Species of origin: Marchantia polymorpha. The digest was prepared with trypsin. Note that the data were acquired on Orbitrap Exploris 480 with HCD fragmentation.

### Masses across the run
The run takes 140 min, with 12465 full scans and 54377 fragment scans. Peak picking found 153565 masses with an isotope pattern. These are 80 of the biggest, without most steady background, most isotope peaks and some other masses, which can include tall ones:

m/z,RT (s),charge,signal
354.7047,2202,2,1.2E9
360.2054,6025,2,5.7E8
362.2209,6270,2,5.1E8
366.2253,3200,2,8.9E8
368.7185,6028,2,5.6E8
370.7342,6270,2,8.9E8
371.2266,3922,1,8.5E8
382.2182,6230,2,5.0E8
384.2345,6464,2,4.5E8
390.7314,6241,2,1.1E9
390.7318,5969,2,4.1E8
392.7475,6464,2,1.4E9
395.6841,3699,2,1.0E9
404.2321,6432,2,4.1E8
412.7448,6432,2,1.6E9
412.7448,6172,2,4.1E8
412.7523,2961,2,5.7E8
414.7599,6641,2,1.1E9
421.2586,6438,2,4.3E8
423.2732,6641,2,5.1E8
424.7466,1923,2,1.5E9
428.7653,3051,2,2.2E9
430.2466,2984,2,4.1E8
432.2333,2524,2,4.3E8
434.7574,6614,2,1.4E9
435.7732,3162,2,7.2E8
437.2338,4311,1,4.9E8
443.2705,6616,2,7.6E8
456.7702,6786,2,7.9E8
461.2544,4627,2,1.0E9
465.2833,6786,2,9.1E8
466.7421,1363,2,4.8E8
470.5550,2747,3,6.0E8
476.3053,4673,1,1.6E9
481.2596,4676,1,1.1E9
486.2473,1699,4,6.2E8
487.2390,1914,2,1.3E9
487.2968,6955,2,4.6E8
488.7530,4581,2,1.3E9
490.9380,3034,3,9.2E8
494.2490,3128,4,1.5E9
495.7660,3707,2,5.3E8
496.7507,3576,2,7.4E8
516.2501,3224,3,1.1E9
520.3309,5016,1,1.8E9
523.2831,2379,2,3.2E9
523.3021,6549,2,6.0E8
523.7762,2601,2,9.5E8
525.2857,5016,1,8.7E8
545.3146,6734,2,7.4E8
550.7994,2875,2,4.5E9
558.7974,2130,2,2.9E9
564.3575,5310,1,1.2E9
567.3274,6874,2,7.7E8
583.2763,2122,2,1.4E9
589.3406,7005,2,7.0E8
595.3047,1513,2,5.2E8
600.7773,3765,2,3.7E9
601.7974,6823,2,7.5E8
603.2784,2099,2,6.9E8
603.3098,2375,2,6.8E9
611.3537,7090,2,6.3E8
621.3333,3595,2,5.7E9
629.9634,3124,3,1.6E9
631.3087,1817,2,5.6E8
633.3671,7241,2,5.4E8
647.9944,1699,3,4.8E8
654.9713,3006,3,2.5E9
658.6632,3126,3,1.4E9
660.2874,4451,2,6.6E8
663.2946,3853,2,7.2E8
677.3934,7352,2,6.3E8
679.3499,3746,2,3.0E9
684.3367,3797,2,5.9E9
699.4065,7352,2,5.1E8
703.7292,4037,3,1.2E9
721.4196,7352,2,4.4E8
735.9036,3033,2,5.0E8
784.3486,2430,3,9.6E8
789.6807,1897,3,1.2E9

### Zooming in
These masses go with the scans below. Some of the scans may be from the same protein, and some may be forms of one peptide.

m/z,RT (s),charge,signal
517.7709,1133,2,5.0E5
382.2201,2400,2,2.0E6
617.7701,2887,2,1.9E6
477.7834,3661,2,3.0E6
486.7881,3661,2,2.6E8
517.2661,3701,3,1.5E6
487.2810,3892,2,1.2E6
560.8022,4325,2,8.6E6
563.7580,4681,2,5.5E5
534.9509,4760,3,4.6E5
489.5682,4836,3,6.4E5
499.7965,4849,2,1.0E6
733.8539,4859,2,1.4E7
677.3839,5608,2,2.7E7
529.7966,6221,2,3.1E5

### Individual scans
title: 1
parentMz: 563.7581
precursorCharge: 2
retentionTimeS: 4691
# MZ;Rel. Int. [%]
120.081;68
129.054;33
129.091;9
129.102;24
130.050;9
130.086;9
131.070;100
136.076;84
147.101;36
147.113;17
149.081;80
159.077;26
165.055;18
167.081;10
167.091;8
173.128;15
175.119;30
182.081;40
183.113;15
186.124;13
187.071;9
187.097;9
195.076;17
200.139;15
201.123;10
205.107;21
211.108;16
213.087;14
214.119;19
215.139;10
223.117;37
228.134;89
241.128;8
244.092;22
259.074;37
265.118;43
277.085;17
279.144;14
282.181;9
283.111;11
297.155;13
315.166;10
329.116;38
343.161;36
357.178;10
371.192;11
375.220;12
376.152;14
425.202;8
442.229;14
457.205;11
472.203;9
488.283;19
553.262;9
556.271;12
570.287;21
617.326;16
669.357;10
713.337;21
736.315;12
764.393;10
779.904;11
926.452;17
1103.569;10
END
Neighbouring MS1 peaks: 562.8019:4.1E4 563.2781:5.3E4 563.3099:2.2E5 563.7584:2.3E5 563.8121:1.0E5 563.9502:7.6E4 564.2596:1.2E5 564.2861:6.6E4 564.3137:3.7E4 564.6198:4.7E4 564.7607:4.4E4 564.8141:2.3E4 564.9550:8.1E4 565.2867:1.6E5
Putative peptide: INVDQVEM[Oxidation]Y
Estimated confidence: 99%
Alternative assignments: none
From: Uncharacterized protein (AXG93_399s1250, A0A176WL04)
Interpreted peaks:
228.134,b2
136.076,imm(Y)
265.118,y2-CH4SO
182.081,y1
329.116,y2
343.161,internal-VDQ
570.287,b5
211.108,b2-NH3
200.139,a2
442.229,b4
376.152,internal-VEM[Oxidation]
736.315,y6-CH4SO
457.205,internal-NVDQ
669.357,b6
357.178,internal-QVE
472.203,internal-DQVE
553.262,b5-NH3
425.202,b4-NH3

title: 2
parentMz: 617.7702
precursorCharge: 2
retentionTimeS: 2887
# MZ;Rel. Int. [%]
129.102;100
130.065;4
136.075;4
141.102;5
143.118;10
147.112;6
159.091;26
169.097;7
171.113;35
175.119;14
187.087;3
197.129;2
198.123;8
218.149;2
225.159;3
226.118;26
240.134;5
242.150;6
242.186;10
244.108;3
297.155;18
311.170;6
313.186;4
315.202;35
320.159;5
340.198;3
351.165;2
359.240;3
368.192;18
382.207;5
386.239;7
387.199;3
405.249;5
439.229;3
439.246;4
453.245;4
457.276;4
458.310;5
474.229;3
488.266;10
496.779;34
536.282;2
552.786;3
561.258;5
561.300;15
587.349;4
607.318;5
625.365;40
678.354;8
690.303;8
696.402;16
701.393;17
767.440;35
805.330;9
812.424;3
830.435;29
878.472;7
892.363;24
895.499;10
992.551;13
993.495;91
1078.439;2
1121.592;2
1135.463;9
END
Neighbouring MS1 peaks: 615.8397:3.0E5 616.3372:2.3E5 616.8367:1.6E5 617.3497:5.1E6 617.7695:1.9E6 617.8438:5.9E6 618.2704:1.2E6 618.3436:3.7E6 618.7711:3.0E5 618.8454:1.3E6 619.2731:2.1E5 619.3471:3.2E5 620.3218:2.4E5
Putative peptide: VGWSDESSPDR
Estimated confidence: 99%
Alternative assignments: none
From: Uncharacterized protein (AXG93_399s1250, A0A176WL04)
Interpreted peaks:
129.102,a2
159.091,imm(W)
892.363,y8
175.119,y1
1135.463,y10
805.330,y7
690.303,y6
561.258,y5
474.229,y4
387.199,y3
1078.439,y9

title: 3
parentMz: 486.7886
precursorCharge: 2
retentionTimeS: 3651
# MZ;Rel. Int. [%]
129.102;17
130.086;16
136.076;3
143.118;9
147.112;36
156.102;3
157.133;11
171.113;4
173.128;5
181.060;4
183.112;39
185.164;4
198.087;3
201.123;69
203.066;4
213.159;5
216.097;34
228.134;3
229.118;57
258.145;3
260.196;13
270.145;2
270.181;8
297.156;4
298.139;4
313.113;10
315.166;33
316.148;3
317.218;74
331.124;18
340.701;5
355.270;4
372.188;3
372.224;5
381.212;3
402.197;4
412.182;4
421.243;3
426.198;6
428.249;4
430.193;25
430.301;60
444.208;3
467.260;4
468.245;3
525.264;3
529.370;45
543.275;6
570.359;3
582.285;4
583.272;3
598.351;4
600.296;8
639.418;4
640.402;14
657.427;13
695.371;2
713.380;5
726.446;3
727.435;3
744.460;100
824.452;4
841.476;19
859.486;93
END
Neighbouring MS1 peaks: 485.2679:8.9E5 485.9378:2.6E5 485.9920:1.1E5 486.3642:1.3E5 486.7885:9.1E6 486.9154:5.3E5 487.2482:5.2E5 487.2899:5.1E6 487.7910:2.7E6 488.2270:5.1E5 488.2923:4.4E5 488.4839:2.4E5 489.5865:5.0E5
Putative peptide: LDSQVIGLK
Estimated confidence: 99%
Alternative assignments: none
From: Uncharacterized protein (AXG93_399s1250, A0A176WL04)
Interpreted peaks:
744.460,y7
859.486,y8
317.218,y3
201.123,a2
430.301,y4
229.118,b2
529.370,y5
147.112,y1
216.097,internal-SQ
315.166,internal-SQV
430.193,internal-DSQV
841.476,y8-H2O
331.124,internal-DSQ
129.102,y1-H2O
130.086,y1-NH3
640.402,y6-NH3
260.196,y2
657.427,y6
313.113,internal-DSQ-H2O
143.118,internal-IG-CO
270.181,internal-VIG
426.198,b4-H2O
543.275,b5
713.380,b7
213.159,internal-VI
428.249,internal-SQVI
203.066,internal-DS
171.113,internal-IG
298.139,b3-H2O
297.156,internal-SQV-H2O
185.164,internal-VI-CO
444.208,b4
316.148,b3
198.087,internal-SQ-H2O
727.435,y7-NH3
525.264,b5-H2O
726.446,y7-H2O
228.134,internal-QV
421.243,y8-H2O²⁺
695.371,b7-H2O

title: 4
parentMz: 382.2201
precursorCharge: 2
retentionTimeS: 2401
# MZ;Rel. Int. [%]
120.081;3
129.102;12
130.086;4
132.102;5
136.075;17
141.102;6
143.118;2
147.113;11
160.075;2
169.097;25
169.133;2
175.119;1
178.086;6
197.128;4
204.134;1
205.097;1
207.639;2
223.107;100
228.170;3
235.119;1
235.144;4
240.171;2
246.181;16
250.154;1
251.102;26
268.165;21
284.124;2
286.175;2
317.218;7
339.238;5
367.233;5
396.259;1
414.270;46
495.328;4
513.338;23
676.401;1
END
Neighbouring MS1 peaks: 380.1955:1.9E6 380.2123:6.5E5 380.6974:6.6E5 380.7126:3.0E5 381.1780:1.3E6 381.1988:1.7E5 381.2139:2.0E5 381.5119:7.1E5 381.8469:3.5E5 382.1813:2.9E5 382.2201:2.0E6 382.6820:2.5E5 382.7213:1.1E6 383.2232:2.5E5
Putative peptide: SYVPAVK
Estimated confidence: 99%
Alternative assignments: none
From: Uncharacterized protein (AXG93_399s1250, A0A176WL04)
Interpreted peaks:
223.107,a2
414.270,y4
251.102,b2
169.097,internal-PA
513.338,y5
268.165,internal-VPA
136.075,imm(Y)
246.181,y2
129.102,y1-H2O
147.113,y1
317.218,y3
141.102,internal-PA-CO
367.233,internal-VPAV
130.086,y1-NH3
197.128,internal-VP
228.170,y2-H2O
169.133,internal-VP-CO
207.639,y4²⁺
676.401,y6
396.259,y4-H2O

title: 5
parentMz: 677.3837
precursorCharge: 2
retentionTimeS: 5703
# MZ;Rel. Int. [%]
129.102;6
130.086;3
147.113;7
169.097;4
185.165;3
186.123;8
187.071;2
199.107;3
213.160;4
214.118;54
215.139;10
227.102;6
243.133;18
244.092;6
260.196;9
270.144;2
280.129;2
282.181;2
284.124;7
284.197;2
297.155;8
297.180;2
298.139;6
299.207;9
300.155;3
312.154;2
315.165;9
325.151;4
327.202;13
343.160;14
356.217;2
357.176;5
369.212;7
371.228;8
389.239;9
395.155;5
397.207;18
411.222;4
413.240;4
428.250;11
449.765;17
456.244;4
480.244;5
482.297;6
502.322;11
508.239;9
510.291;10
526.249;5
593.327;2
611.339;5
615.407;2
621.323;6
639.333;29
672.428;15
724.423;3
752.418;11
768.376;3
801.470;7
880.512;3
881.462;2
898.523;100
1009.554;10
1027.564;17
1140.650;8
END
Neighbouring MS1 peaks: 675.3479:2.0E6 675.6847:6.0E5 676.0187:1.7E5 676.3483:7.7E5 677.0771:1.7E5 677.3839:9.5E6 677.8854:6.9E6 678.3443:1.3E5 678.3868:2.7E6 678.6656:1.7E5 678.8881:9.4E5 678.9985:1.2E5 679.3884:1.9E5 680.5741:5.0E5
Putative peptide: GGVLEPEGLIEIK
Estimated confidence: 99%
Alternative assignments: none
From: Uncharacterized protein (AXG93_399s1250, A0A176WL04)
Interpreted peaks:
898.523,y8
214.118,b3
639.333,internal-PEGLIE
243.133,internal-LE
397.207,internal-PEGL
1027.564,y9
449.765,y8²⁺
672.428,y6
327.202,b4
428.250,a5
502.322,y4
1009.554,y9-H2O
510.291,internal-PEGLI
215.139,internal-LE-CO
260.196,y2
299.207,a4
389.239,y3
186.123,a3
371.228,y3-H2O
1140.650,y10
284.124,internal-PEG
801.470,y7
147.113,y1
129.102,y1-H2O
227.102,internal-EP
413.240,internal-EGLI
213.160,internal-VL
456.244,b5
300.155,internal-EGL
130.086,y1-NH3
880.512,y8-H2O
185.165,internal-VL-CO
199.107,internal-EP-CO
187.071,internal-EG
615.407,y5
284.197,internal-GLI
356.217,internal-LIE

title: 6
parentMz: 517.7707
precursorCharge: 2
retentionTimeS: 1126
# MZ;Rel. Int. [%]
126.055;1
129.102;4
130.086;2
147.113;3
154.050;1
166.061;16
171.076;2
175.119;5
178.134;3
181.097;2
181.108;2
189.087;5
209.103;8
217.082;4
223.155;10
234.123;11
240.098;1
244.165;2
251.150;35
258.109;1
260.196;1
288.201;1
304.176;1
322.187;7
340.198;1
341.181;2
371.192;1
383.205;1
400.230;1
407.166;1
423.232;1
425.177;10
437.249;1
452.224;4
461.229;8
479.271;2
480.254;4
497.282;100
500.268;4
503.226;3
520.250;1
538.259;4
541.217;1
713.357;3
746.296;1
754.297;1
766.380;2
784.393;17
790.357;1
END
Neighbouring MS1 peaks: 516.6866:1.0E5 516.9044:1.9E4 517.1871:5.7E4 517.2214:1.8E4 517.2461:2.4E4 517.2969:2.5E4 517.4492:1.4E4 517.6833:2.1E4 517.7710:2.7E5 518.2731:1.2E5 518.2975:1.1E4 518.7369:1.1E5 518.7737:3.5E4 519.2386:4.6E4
Putative peptide: LHATDPPQR
Estimated confidence: 99%
Alternative assignments: none
From: Uncharacterized protein (AXG93_399s1250, A0A176WL04)
Interpreted peaks:
497.282,y4
251.150,b2
784.393,y7
425.177,internal-HATD
223.155,a2
461.229,y8²⁺
209.103,internal-HA
322.187,b3
175.119,y1
189.087,internal-TD-CO
538.259,b5
480.254,y4-NH3
217.082,internal-TD
452.224,y8-H2O²⁺
713.357,y6
181.108,internal-HA-CO
479.271,y4-H2O
766.380,y7-H2O
304.176,b3-H2O
423.232,b4
400.230,y3
383.205,y3-NH3
520.250,b5-H2O

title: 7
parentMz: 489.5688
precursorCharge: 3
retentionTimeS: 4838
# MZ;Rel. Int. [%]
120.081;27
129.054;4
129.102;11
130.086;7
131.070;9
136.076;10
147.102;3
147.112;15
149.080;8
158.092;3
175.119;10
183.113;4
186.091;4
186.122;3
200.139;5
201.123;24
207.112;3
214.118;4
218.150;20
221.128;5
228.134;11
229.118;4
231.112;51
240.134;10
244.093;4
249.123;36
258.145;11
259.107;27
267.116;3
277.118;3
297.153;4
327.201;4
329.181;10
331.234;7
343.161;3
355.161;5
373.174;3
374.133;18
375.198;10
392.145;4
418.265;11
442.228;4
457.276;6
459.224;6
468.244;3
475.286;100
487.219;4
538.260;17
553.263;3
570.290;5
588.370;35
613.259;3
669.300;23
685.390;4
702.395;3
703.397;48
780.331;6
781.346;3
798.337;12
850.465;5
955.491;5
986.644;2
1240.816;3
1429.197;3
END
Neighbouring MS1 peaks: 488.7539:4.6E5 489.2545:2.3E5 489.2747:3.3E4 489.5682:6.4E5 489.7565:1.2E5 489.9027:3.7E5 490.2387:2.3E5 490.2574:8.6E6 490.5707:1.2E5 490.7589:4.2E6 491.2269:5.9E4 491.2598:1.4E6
Relative to scan 1, the neutral mass is about 340.18 Da heavier. Shared peaks include that scan's b2, b4 and b5. Shifted by that mass: scan 1's y2 to 669.300 (y5 here).
Putative peptide: INVDQVEMYAER
Estimated confidence: 99%
Alternative assignments: none
From: Uncharacterized protein (AXG93_399s1250, A0A176WL04)
Interpreted peaks:
669.300,y5
538.260,y4
798.337,y6
228.134,b2
175.119,y1
375.198,y3
136.076,imm(Y)
780.331,y6-H2O
200.139,a2
570.290,b5
442.228,b4
327.201,b3
553.263,b5-NH3
158.092,y1-NH3
Likely also present: EFDLGSLAK [z=2] - y1 147.112, y2 218.150, b2 277.118, y3 331.234, b3 392.145, y4 418.265, y5 475.286, y6 588.370, y7 703.397, y8 850.465

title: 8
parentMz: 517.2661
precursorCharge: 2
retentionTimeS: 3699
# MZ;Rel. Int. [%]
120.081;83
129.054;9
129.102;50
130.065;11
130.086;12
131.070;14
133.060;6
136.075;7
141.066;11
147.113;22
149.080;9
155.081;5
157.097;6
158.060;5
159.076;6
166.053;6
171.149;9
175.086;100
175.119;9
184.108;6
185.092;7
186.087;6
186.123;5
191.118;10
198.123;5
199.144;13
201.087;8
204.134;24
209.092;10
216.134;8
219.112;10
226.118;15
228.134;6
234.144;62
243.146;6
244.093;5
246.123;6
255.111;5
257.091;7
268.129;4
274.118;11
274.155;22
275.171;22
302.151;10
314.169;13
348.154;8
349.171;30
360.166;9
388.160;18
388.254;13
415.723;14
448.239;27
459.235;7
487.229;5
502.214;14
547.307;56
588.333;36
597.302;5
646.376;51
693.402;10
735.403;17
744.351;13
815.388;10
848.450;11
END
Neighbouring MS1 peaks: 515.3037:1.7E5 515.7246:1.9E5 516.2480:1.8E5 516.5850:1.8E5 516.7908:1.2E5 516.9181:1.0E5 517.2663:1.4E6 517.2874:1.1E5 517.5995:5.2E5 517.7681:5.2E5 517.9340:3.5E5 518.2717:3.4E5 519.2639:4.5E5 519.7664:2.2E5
Putative peptide: GGAW[Oxidation]VVVDSK
Estimated confidence: 90%
Alternative assignments: none
From: Uncharacterized protein (AXG93_399s1250, A0A176WL04)
Interpreted peaks:
234.144,y2
547.307,y5
646.376,y6
129.102,y1-H2O
349.171,y3
448.239,y4
274.155,y5²⁺
147.113,y1
388.160,b4
415.723,y7-H2O²⁺
314.169,internal-VVD
130.086,y1-NH3
848.450,y7
360.166,a4
216.134,y2-H2O
459.235,a5
186.087,b3
487.229,b5

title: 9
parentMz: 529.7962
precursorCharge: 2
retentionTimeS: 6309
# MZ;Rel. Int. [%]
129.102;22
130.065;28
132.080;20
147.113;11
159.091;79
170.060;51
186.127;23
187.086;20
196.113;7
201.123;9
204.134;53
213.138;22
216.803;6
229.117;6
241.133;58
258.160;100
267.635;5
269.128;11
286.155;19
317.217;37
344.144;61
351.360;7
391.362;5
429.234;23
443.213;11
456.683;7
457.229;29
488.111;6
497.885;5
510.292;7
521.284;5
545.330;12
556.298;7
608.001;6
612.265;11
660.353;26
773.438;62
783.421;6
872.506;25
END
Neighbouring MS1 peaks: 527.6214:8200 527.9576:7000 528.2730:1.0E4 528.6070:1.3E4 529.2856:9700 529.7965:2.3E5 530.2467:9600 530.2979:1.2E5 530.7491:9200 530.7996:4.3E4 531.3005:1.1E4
Putative peptide: WVIDDIIGK
Estimated confidence: 99%
Alternative assignments: none
From: Uncharacterized protein (AXG93_399s1250, A0A176WL04)
Interpreted peaks:
258.160,a2
159.091,imm(W)
773.438,y7
344.144,internal-IDD
204.134,y2
317.217,y3
457.229,internal-IDDI
660.353,y6
872.506,y8
129.102,y1-H2O
286.155,b2
545.330,y5
443.213,internal-VIDD
147.113,y1
201.123,internal-ID-CO
229.117,internal-ID
521.284,p-NH3²⁺

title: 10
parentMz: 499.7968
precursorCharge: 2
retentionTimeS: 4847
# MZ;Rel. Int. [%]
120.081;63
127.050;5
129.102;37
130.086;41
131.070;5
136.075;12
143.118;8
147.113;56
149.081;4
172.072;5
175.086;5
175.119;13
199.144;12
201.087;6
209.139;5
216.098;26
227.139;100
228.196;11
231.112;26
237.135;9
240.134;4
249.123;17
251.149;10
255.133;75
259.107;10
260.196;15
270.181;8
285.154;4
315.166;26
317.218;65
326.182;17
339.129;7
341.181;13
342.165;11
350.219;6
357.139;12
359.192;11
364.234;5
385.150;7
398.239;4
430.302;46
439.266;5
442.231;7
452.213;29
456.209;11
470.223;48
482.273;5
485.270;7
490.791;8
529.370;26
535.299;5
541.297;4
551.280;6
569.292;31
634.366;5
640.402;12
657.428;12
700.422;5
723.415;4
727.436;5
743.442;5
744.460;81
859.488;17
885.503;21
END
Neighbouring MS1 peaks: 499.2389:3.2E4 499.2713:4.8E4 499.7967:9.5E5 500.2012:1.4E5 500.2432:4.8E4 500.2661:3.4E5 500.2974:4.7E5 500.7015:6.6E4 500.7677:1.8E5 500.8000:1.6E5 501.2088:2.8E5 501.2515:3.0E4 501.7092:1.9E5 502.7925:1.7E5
Compared with scan 3, the neutral mass is about 26.02 Da heavier. Recurring here: scan 3's y1, y2, y3, y4, y5, y6, y7 and y8. Shifted by that mass: that scan's b2 to 255.133, b3 to 342.165, b4 to 470.223, b5 to 569.292.
Putative peptide: [Delta:H(2)C(2)]-LDSQVIGLK
Estimated confidence: 90%
Alternative assignments: none
From: Uncharacterized protein (AXG93_399s1250, A0A176WL04)
Interpreted peaks:
227.139,a2
744.460,y7
255.133,b2
317.218,y3
147.113,y1
470.223,b4
430.302,y4
130.086,y1-NH3
129.102,y1-H2O
569.292,b5
452.213,b4-H2O
315.166,internal-SQV
529.370,y5
216.098,internal-SQ
859.488,y8
260.196,y2
640.402,y6-NH3
657.428,y6
342.165,b3
270.181,internal-VIG
490.791,p-H2O²⁺
442.231,a4
551.280,b5-H2O
727.436,y7-NH3
541.297,a5
398.239,internal-QVIG

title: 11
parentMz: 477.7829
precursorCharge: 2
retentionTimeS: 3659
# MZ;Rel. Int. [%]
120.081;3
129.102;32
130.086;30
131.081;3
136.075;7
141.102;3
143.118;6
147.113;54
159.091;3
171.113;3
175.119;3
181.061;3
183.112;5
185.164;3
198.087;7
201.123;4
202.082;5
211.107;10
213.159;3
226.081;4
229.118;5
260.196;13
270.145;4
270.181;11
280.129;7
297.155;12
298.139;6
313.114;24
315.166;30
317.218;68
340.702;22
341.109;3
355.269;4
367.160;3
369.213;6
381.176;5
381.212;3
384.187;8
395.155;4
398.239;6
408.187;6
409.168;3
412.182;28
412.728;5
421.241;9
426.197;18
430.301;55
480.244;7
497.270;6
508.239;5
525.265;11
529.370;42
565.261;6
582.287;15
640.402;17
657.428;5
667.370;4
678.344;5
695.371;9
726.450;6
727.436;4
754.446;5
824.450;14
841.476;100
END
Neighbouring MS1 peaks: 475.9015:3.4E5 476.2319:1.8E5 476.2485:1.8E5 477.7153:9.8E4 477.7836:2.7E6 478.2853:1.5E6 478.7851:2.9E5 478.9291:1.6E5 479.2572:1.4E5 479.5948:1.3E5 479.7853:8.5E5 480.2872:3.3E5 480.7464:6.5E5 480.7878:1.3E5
Relative to scan 3, this peptide measures about 18.01 Da lighter. Recurring here: scan 3's b2, y1, y2, y3, y4, y5 and y6. Moved by the same mass: that scan's b3 to 298.139, b4 to 426.197, b5 to 525.265, b7 to 695.371, y7 to 726.450.
Putative peptide: LDS[Dehydrated]QVIGLK
Estimated confidence: 65%
Alternative assignments: LD[Dehydrated]SQVIGLK - 20%
From: Uncharacterized protein (AXG93_399s1250, A0A176WL04)
Interpreted peaks (top candidate):
841.476,y8
317.218,y3
430.301,y4
147.113,y1
529.370,y5
129.102,y1-H2O
130.086,y1-NH3
412.182,internal-DS[Dehydrated]QV
313.114,internal-DS[Dehydrated]Q
426.197,b4
640.402,y6-NH3
824.450,y8-NH3
260.196,y2
297.155,internal-S[Dehydrated]QV
525.265,b5
270.181,internal-VIG
211.107,b2-H2O
421.241,y8²⁺
695.371,b7
280.129,b3-H2O
198.087,internal-S[Dehydrated]Q
298.139,b3
726.450,y7
143.118,internal-IG-CO
497.270,a5
408.187,b4-H2O
398.239,internal-QVIG
229.118,b2
657.428,y6
508.239,b5-NH3
412.728,y8-NH3²⁺
678.344,b7-NH3
201.123,a2
270.145,a3
171.113,internal-IG
213.159,internal-VI
409.168,b4-NH3
185.164,internal-VI-CO

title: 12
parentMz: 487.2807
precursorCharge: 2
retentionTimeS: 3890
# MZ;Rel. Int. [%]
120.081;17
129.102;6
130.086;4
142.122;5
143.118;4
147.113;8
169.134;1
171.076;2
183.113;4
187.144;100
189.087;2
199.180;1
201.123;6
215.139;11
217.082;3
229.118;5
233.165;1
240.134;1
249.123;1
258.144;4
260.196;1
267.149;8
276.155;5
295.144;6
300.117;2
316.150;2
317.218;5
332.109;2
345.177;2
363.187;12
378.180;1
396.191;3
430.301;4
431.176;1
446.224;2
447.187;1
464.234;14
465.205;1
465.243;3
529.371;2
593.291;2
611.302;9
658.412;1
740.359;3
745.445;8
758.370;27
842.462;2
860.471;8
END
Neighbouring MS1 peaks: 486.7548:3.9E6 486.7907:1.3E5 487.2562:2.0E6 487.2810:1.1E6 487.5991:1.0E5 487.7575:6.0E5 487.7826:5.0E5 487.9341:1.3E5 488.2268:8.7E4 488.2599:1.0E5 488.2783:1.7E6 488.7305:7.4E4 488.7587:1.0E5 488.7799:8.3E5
Compared with scan 3, this peptide measures about 0.98 Da heavier. Recurring here: that scan's b2, b3, y1, y2, y3, y4 and y5. Moved by the same mass: that scan's y6 to 658.412, y7 to 745.445, y8 to 860.471.
Putative peptide: LDSQ[Deamidated]VIGLK
Estimated confidence: 99%
Alternative assignments: none
From: Uncharacterized protein (AXG93_399s1250, A0A176WL04)
Interpreted peaks:
147.113,y1
745.445,y7
860.471,y8
129.102,y1-H2O
201.123,a2
317.218,y3
229.118,b2
430.301,y4
130.086,y1-NH3
529.371,y5
316.150,b3
842.462,y8-H2O
658.412,y6
260.196,y2

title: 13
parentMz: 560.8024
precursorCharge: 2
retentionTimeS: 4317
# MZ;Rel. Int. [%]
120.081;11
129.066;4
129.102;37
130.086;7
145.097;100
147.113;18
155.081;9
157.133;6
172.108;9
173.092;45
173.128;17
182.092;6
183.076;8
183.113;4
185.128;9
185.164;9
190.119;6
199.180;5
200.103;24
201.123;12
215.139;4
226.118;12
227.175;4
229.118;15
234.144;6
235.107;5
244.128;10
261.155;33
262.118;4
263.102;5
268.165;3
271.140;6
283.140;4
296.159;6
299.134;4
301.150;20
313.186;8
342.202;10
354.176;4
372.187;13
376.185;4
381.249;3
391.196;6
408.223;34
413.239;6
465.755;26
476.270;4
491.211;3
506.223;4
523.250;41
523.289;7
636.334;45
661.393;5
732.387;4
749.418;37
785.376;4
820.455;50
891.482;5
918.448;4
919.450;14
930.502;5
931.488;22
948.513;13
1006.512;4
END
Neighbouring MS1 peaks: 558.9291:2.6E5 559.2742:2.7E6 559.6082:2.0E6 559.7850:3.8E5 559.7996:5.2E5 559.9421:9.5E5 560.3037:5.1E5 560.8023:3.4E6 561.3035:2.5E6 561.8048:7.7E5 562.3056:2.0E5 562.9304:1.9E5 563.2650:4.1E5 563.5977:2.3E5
Putative peptide: TAQALLDFNK
Estimated confidence: 99%
Alternative assignments: none
From: Uncharacterized protein (AXG93_399s1250, A0A176WL04)
Interpreted peaks:
145.097,a2
820.455,y7
173.092,b2
636.334,y5
523.250,y4
129.102,y1-H2O
749.418,y6
408.223,y3
261.155,y2
465.755,y8-H2O²⁺
200.103,internal-AQ
931.488,y8-NH3
301.150,b3
147.113,y1
229.118,internal-LD
372.187,b4
948.513,y8
201.123,internal-LD-CO
120.081,imm(F)
342.202,internal-LLD
244.128,y2-NH3
185.128,internal-AL
155.081,b2-H2O
172.108,internal-AQ-CO
313.186,internal-QAL
130.086,y1-NH3
157.133,internal-AL-CO
413.239,internal-ALLD
271.140,internal-AQA
391.196,y3-NH3
930.502,y8-H2O
199.180,internal-LL-CO
235.107,internal-DF-CO
263.102,internal-DF
227.175,internal-LL
262.118,internal-FN
283.140,b3-H2O
732.387,y6-NH3
354.176,b4-H2O
506.223,y4-NH3
376.185,internal-LDF

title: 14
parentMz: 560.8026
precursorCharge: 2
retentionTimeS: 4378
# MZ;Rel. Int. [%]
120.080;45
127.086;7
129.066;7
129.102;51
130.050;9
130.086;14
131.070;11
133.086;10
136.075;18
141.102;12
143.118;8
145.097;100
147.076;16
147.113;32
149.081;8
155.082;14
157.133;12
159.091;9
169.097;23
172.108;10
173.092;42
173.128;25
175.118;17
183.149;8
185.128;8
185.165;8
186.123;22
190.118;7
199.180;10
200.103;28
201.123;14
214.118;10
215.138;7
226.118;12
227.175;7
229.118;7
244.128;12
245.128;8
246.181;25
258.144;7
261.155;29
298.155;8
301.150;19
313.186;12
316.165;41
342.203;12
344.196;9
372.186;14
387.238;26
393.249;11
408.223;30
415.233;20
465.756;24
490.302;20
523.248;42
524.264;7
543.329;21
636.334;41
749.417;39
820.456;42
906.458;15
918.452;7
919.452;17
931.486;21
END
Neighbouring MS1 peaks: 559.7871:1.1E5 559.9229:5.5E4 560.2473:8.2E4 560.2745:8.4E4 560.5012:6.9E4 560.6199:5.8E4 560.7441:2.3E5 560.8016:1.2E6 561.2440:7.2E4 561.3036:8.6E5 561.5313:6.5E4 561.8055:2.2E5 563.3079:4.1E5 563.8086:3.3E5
Same precursor as scan 13. Recurring here: scan 13's b4, y1, y2, y3, y4, y5, y6 and y7.
Putative peptide: TAQALLDFNK
Estimated confidence: 99%
Alternative assignments: none
From: Uncharacterized protein (AXG93_399s1250, A0A176WL04)
Interpreted peaks:
145.097,a2
129.102,y1-H2O
120.080,imm(F)
173.092,b2
523.248,y4
820.456,y7
636.334,y5
749.417,y6
147.113,y1
408.223,y3
261.155,y2
200.103,internal-AQ
465.756,y8-H2O²⁺
931.486,y8-NH3
301.150,b3
372.186,b4
155.082,b2-H2O
130.086,y1-NH3
201.123,internal-LD-CO
313.186,internal-QAL
157.133,internal-AL-CO
342.203,internal-LLD
244.128,y2-NH3
199.180,internal-LL-CO
172.108,internal-AQ-CO
185.128,internal-AL
227.175,internal-LL
229.118,internal-LD

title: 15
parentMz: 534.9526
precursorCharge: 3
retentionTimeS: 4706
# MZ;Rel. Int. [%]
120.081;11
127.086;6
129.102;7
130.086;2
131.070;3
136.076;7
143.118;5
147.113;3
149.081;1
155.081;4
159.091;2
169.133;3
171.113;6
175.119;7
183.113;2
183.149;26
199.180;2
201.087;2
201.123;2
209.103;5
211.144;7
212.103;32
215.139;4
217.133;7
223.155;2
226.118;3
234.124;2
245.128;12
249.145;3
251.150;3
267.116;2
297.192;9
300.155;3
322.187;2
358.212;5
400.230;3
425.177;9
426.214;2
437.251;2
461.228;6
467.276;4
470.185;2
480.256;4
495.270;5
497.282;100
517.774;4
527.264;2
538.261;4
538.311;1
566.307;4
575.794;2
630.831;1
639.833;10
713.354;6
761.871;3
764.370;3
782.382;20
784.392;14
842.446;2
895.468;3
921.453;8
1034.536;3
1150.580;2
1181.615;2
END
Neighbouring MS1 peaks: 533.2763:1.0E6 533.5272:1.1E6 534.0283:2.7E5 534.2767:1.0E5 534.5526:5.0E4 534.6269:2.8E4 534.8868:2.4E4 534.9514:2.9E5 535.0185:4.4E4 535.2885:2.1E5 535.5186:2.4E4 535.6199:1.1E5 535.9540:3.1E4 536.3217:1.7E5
Relative to scan 6, the neutral mass is about 568.31 Da heavier. The peaks in common include scan 6's y1, y3, y4, y6, y7 and y8²⁺.
Putative peptide: GGPLPFLHATDPPQR
Estimated confidence: 99%
Alternative assignments: none
From: Uncharacterized protein (AXG93_399s1250, A0A176WL04)
Interpreted peaks:
497.282,y4
212.103,b3
183.149,internal-PL-CO
784.392,y7
245.128,internal-PF
120.081,imm(F)
639.833,y11²⁺
425.177,internal-HATD
921.453,y8
175.119,y1
217.133,internal-PF-CO
211.144,internal-PL
713.354,y6
127.086,internal-GP-CO
461.228,y8²⁺
358.212,internal-LPF
209.103,internal-HA
495.270,internal-PFLH
566.307,internal-PFLHA
480.256,y4-NH3
517.774,y9²⁺
155.081,internal-GP
251.150,internal-LH
226.118,internal-PQ
1034.536,y9
249.145,y4²⁺
400.230,y3
223.155,internal-LH-CO
322.187,internal-LHA
1181.615,y10
630.831,y11-H2O²⁺

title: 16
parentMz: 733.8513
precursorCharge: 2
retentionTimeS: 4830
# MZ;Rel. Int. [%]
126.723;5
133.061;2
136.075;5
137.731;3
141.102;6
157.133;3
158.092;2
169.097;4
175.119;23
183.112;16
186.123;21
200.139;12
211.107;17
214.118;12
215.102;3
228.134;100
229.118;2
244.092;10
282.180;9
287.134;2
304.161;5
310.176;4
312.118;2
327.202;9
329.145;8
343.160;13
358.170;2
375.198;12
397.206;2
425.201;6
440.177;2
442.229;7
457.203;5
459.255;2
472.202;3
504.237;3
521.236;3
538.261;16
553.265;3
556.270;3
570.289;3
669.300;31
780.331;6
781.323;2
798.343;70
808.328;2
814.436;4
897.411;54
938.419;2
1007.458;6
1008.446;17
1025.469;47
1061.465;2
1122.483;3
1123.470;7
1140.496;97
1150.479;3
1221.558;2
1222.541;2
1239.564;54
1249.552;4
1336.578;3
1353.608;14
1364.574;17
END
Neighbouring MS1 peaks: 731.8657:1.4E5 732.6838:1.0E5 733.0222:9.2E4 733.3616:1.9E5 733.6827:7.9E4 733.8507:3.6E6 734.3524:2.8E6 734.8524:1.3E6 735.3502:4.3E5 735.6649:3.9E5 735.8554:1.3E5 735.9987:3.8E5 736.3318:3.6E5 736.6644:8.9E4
Same neutral mass as scan 7, in a different charge state and at about the same time. Recurring here: scan 7's b3, b4, b5, y1, y3, y4, y5 and y6.
Putative peptide: INVDQVEMYAER
Estimated confidence: 99%
Alternative assignments: none
From: Uncharacterized protein (AXG93_399s1250, A0A176WL04)
Interpreted peaks:
228.134,b2
1140.496,y9
798.343,y6
1239.564,y10
897.411,y7
1025.469,y8
669.300,y5
175.119,y1
186.123,internal-NV-CO
211.107,b2-NH3
1008.446,y8-NH3
538.261,y4
1353.608,y11
343.160,internal-VDQ
200.139,a2
214.118,internal-NV
375.198,y3
244.092,internal-DQ
327.202,b3
329.145,internal-NVD
1123.470,y9-NH3
442.229,b4
780.331,y6-H2O
425.201,b4-NH3
1007.458,y8-H2O
136.075,imm(Y)
304.161,y2
457.203,internal-NVDQ
310.176,b3-NH3
504.237,y8-H2O²⁺
1336.578,y11-NH3
215.102,internal-VD
521.236,y4-NH3
1122.483,y9-H2O
553.265,b5-NH3
570.289,b5
472.202,internal-DQVE
358.170,y3-NH3
287.134,y2-NH3
1222.541,y10-NH3
781.323,y6-NH3
1221.558,y10-H2O
158.092,y1-NH3
229.118,internal-VE

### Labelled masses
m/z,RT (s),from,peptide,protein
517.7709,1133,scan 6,LHATDPPQR,Uncharacterized protein (A0A176WL04)
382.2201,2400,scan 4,SYVPAVK,Uncharacterized protein (A0A176WL04)
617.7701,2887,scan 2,VGWSDESSPDR,Uncharacterized protein (A0A176WL04)
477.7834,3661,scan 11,LDS[Dehydrated]QVIGLK (site uncertain),Uncharacterized protein (A0A176WL04)
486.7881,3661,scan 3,LDSQVIGLK,Uncharacterized protein (A0A176WL04)
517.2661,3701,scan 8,GGAW[Oxidation]VVVDSK,Uncharacterized protein (A0A176WL04)
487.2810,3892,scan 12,LDSQ[Deamidated]VIGLK,Uncharacterized protein (A0A176WL04)
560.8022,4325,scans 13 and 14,TAQALLDFNK,Uncharacterized protein (A0A176WL04)
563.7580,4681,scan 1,INVDQVEM[Oxidation]Y,Uncharacterized protein (A0A176WL04)
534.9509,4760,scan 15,GGPLPFLHATDPPQR,Uncharacterized protein (A0A176WL04)
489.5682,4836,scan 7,INVDQVEMYAER,Uncharacterized protein (A0A176WL04)
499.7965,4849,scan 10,[Delta:H(2)C(2)]-LDSQVIGLK,Uncharacterized protein (A0A176WL04)
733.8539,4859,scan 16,INVDQVEMYAER,Uncharacterized protein (A0A176WL04)
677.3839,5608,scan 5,GGVLEPEGLIEIK,Uncharacterized protein (A0A176WL04)
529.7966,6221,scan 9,WVIDDIIGK,Uncharacterized protein (A0A176WL04)

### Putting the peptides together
- Scans 1, 2, 3, 4, 5, 6, 7, 8, 9, 10, 11, 12, 13, 14, 15 and 16: 11 peptides of Uncharacterized protein (AXG93_399s1250, A0A176WL04). These scans cover residues 1636-1646, 1679-1687, 1799-1820, 1921-1930, 1985-2006, 2010-2022 and 2035-2043 of its 2243 residues.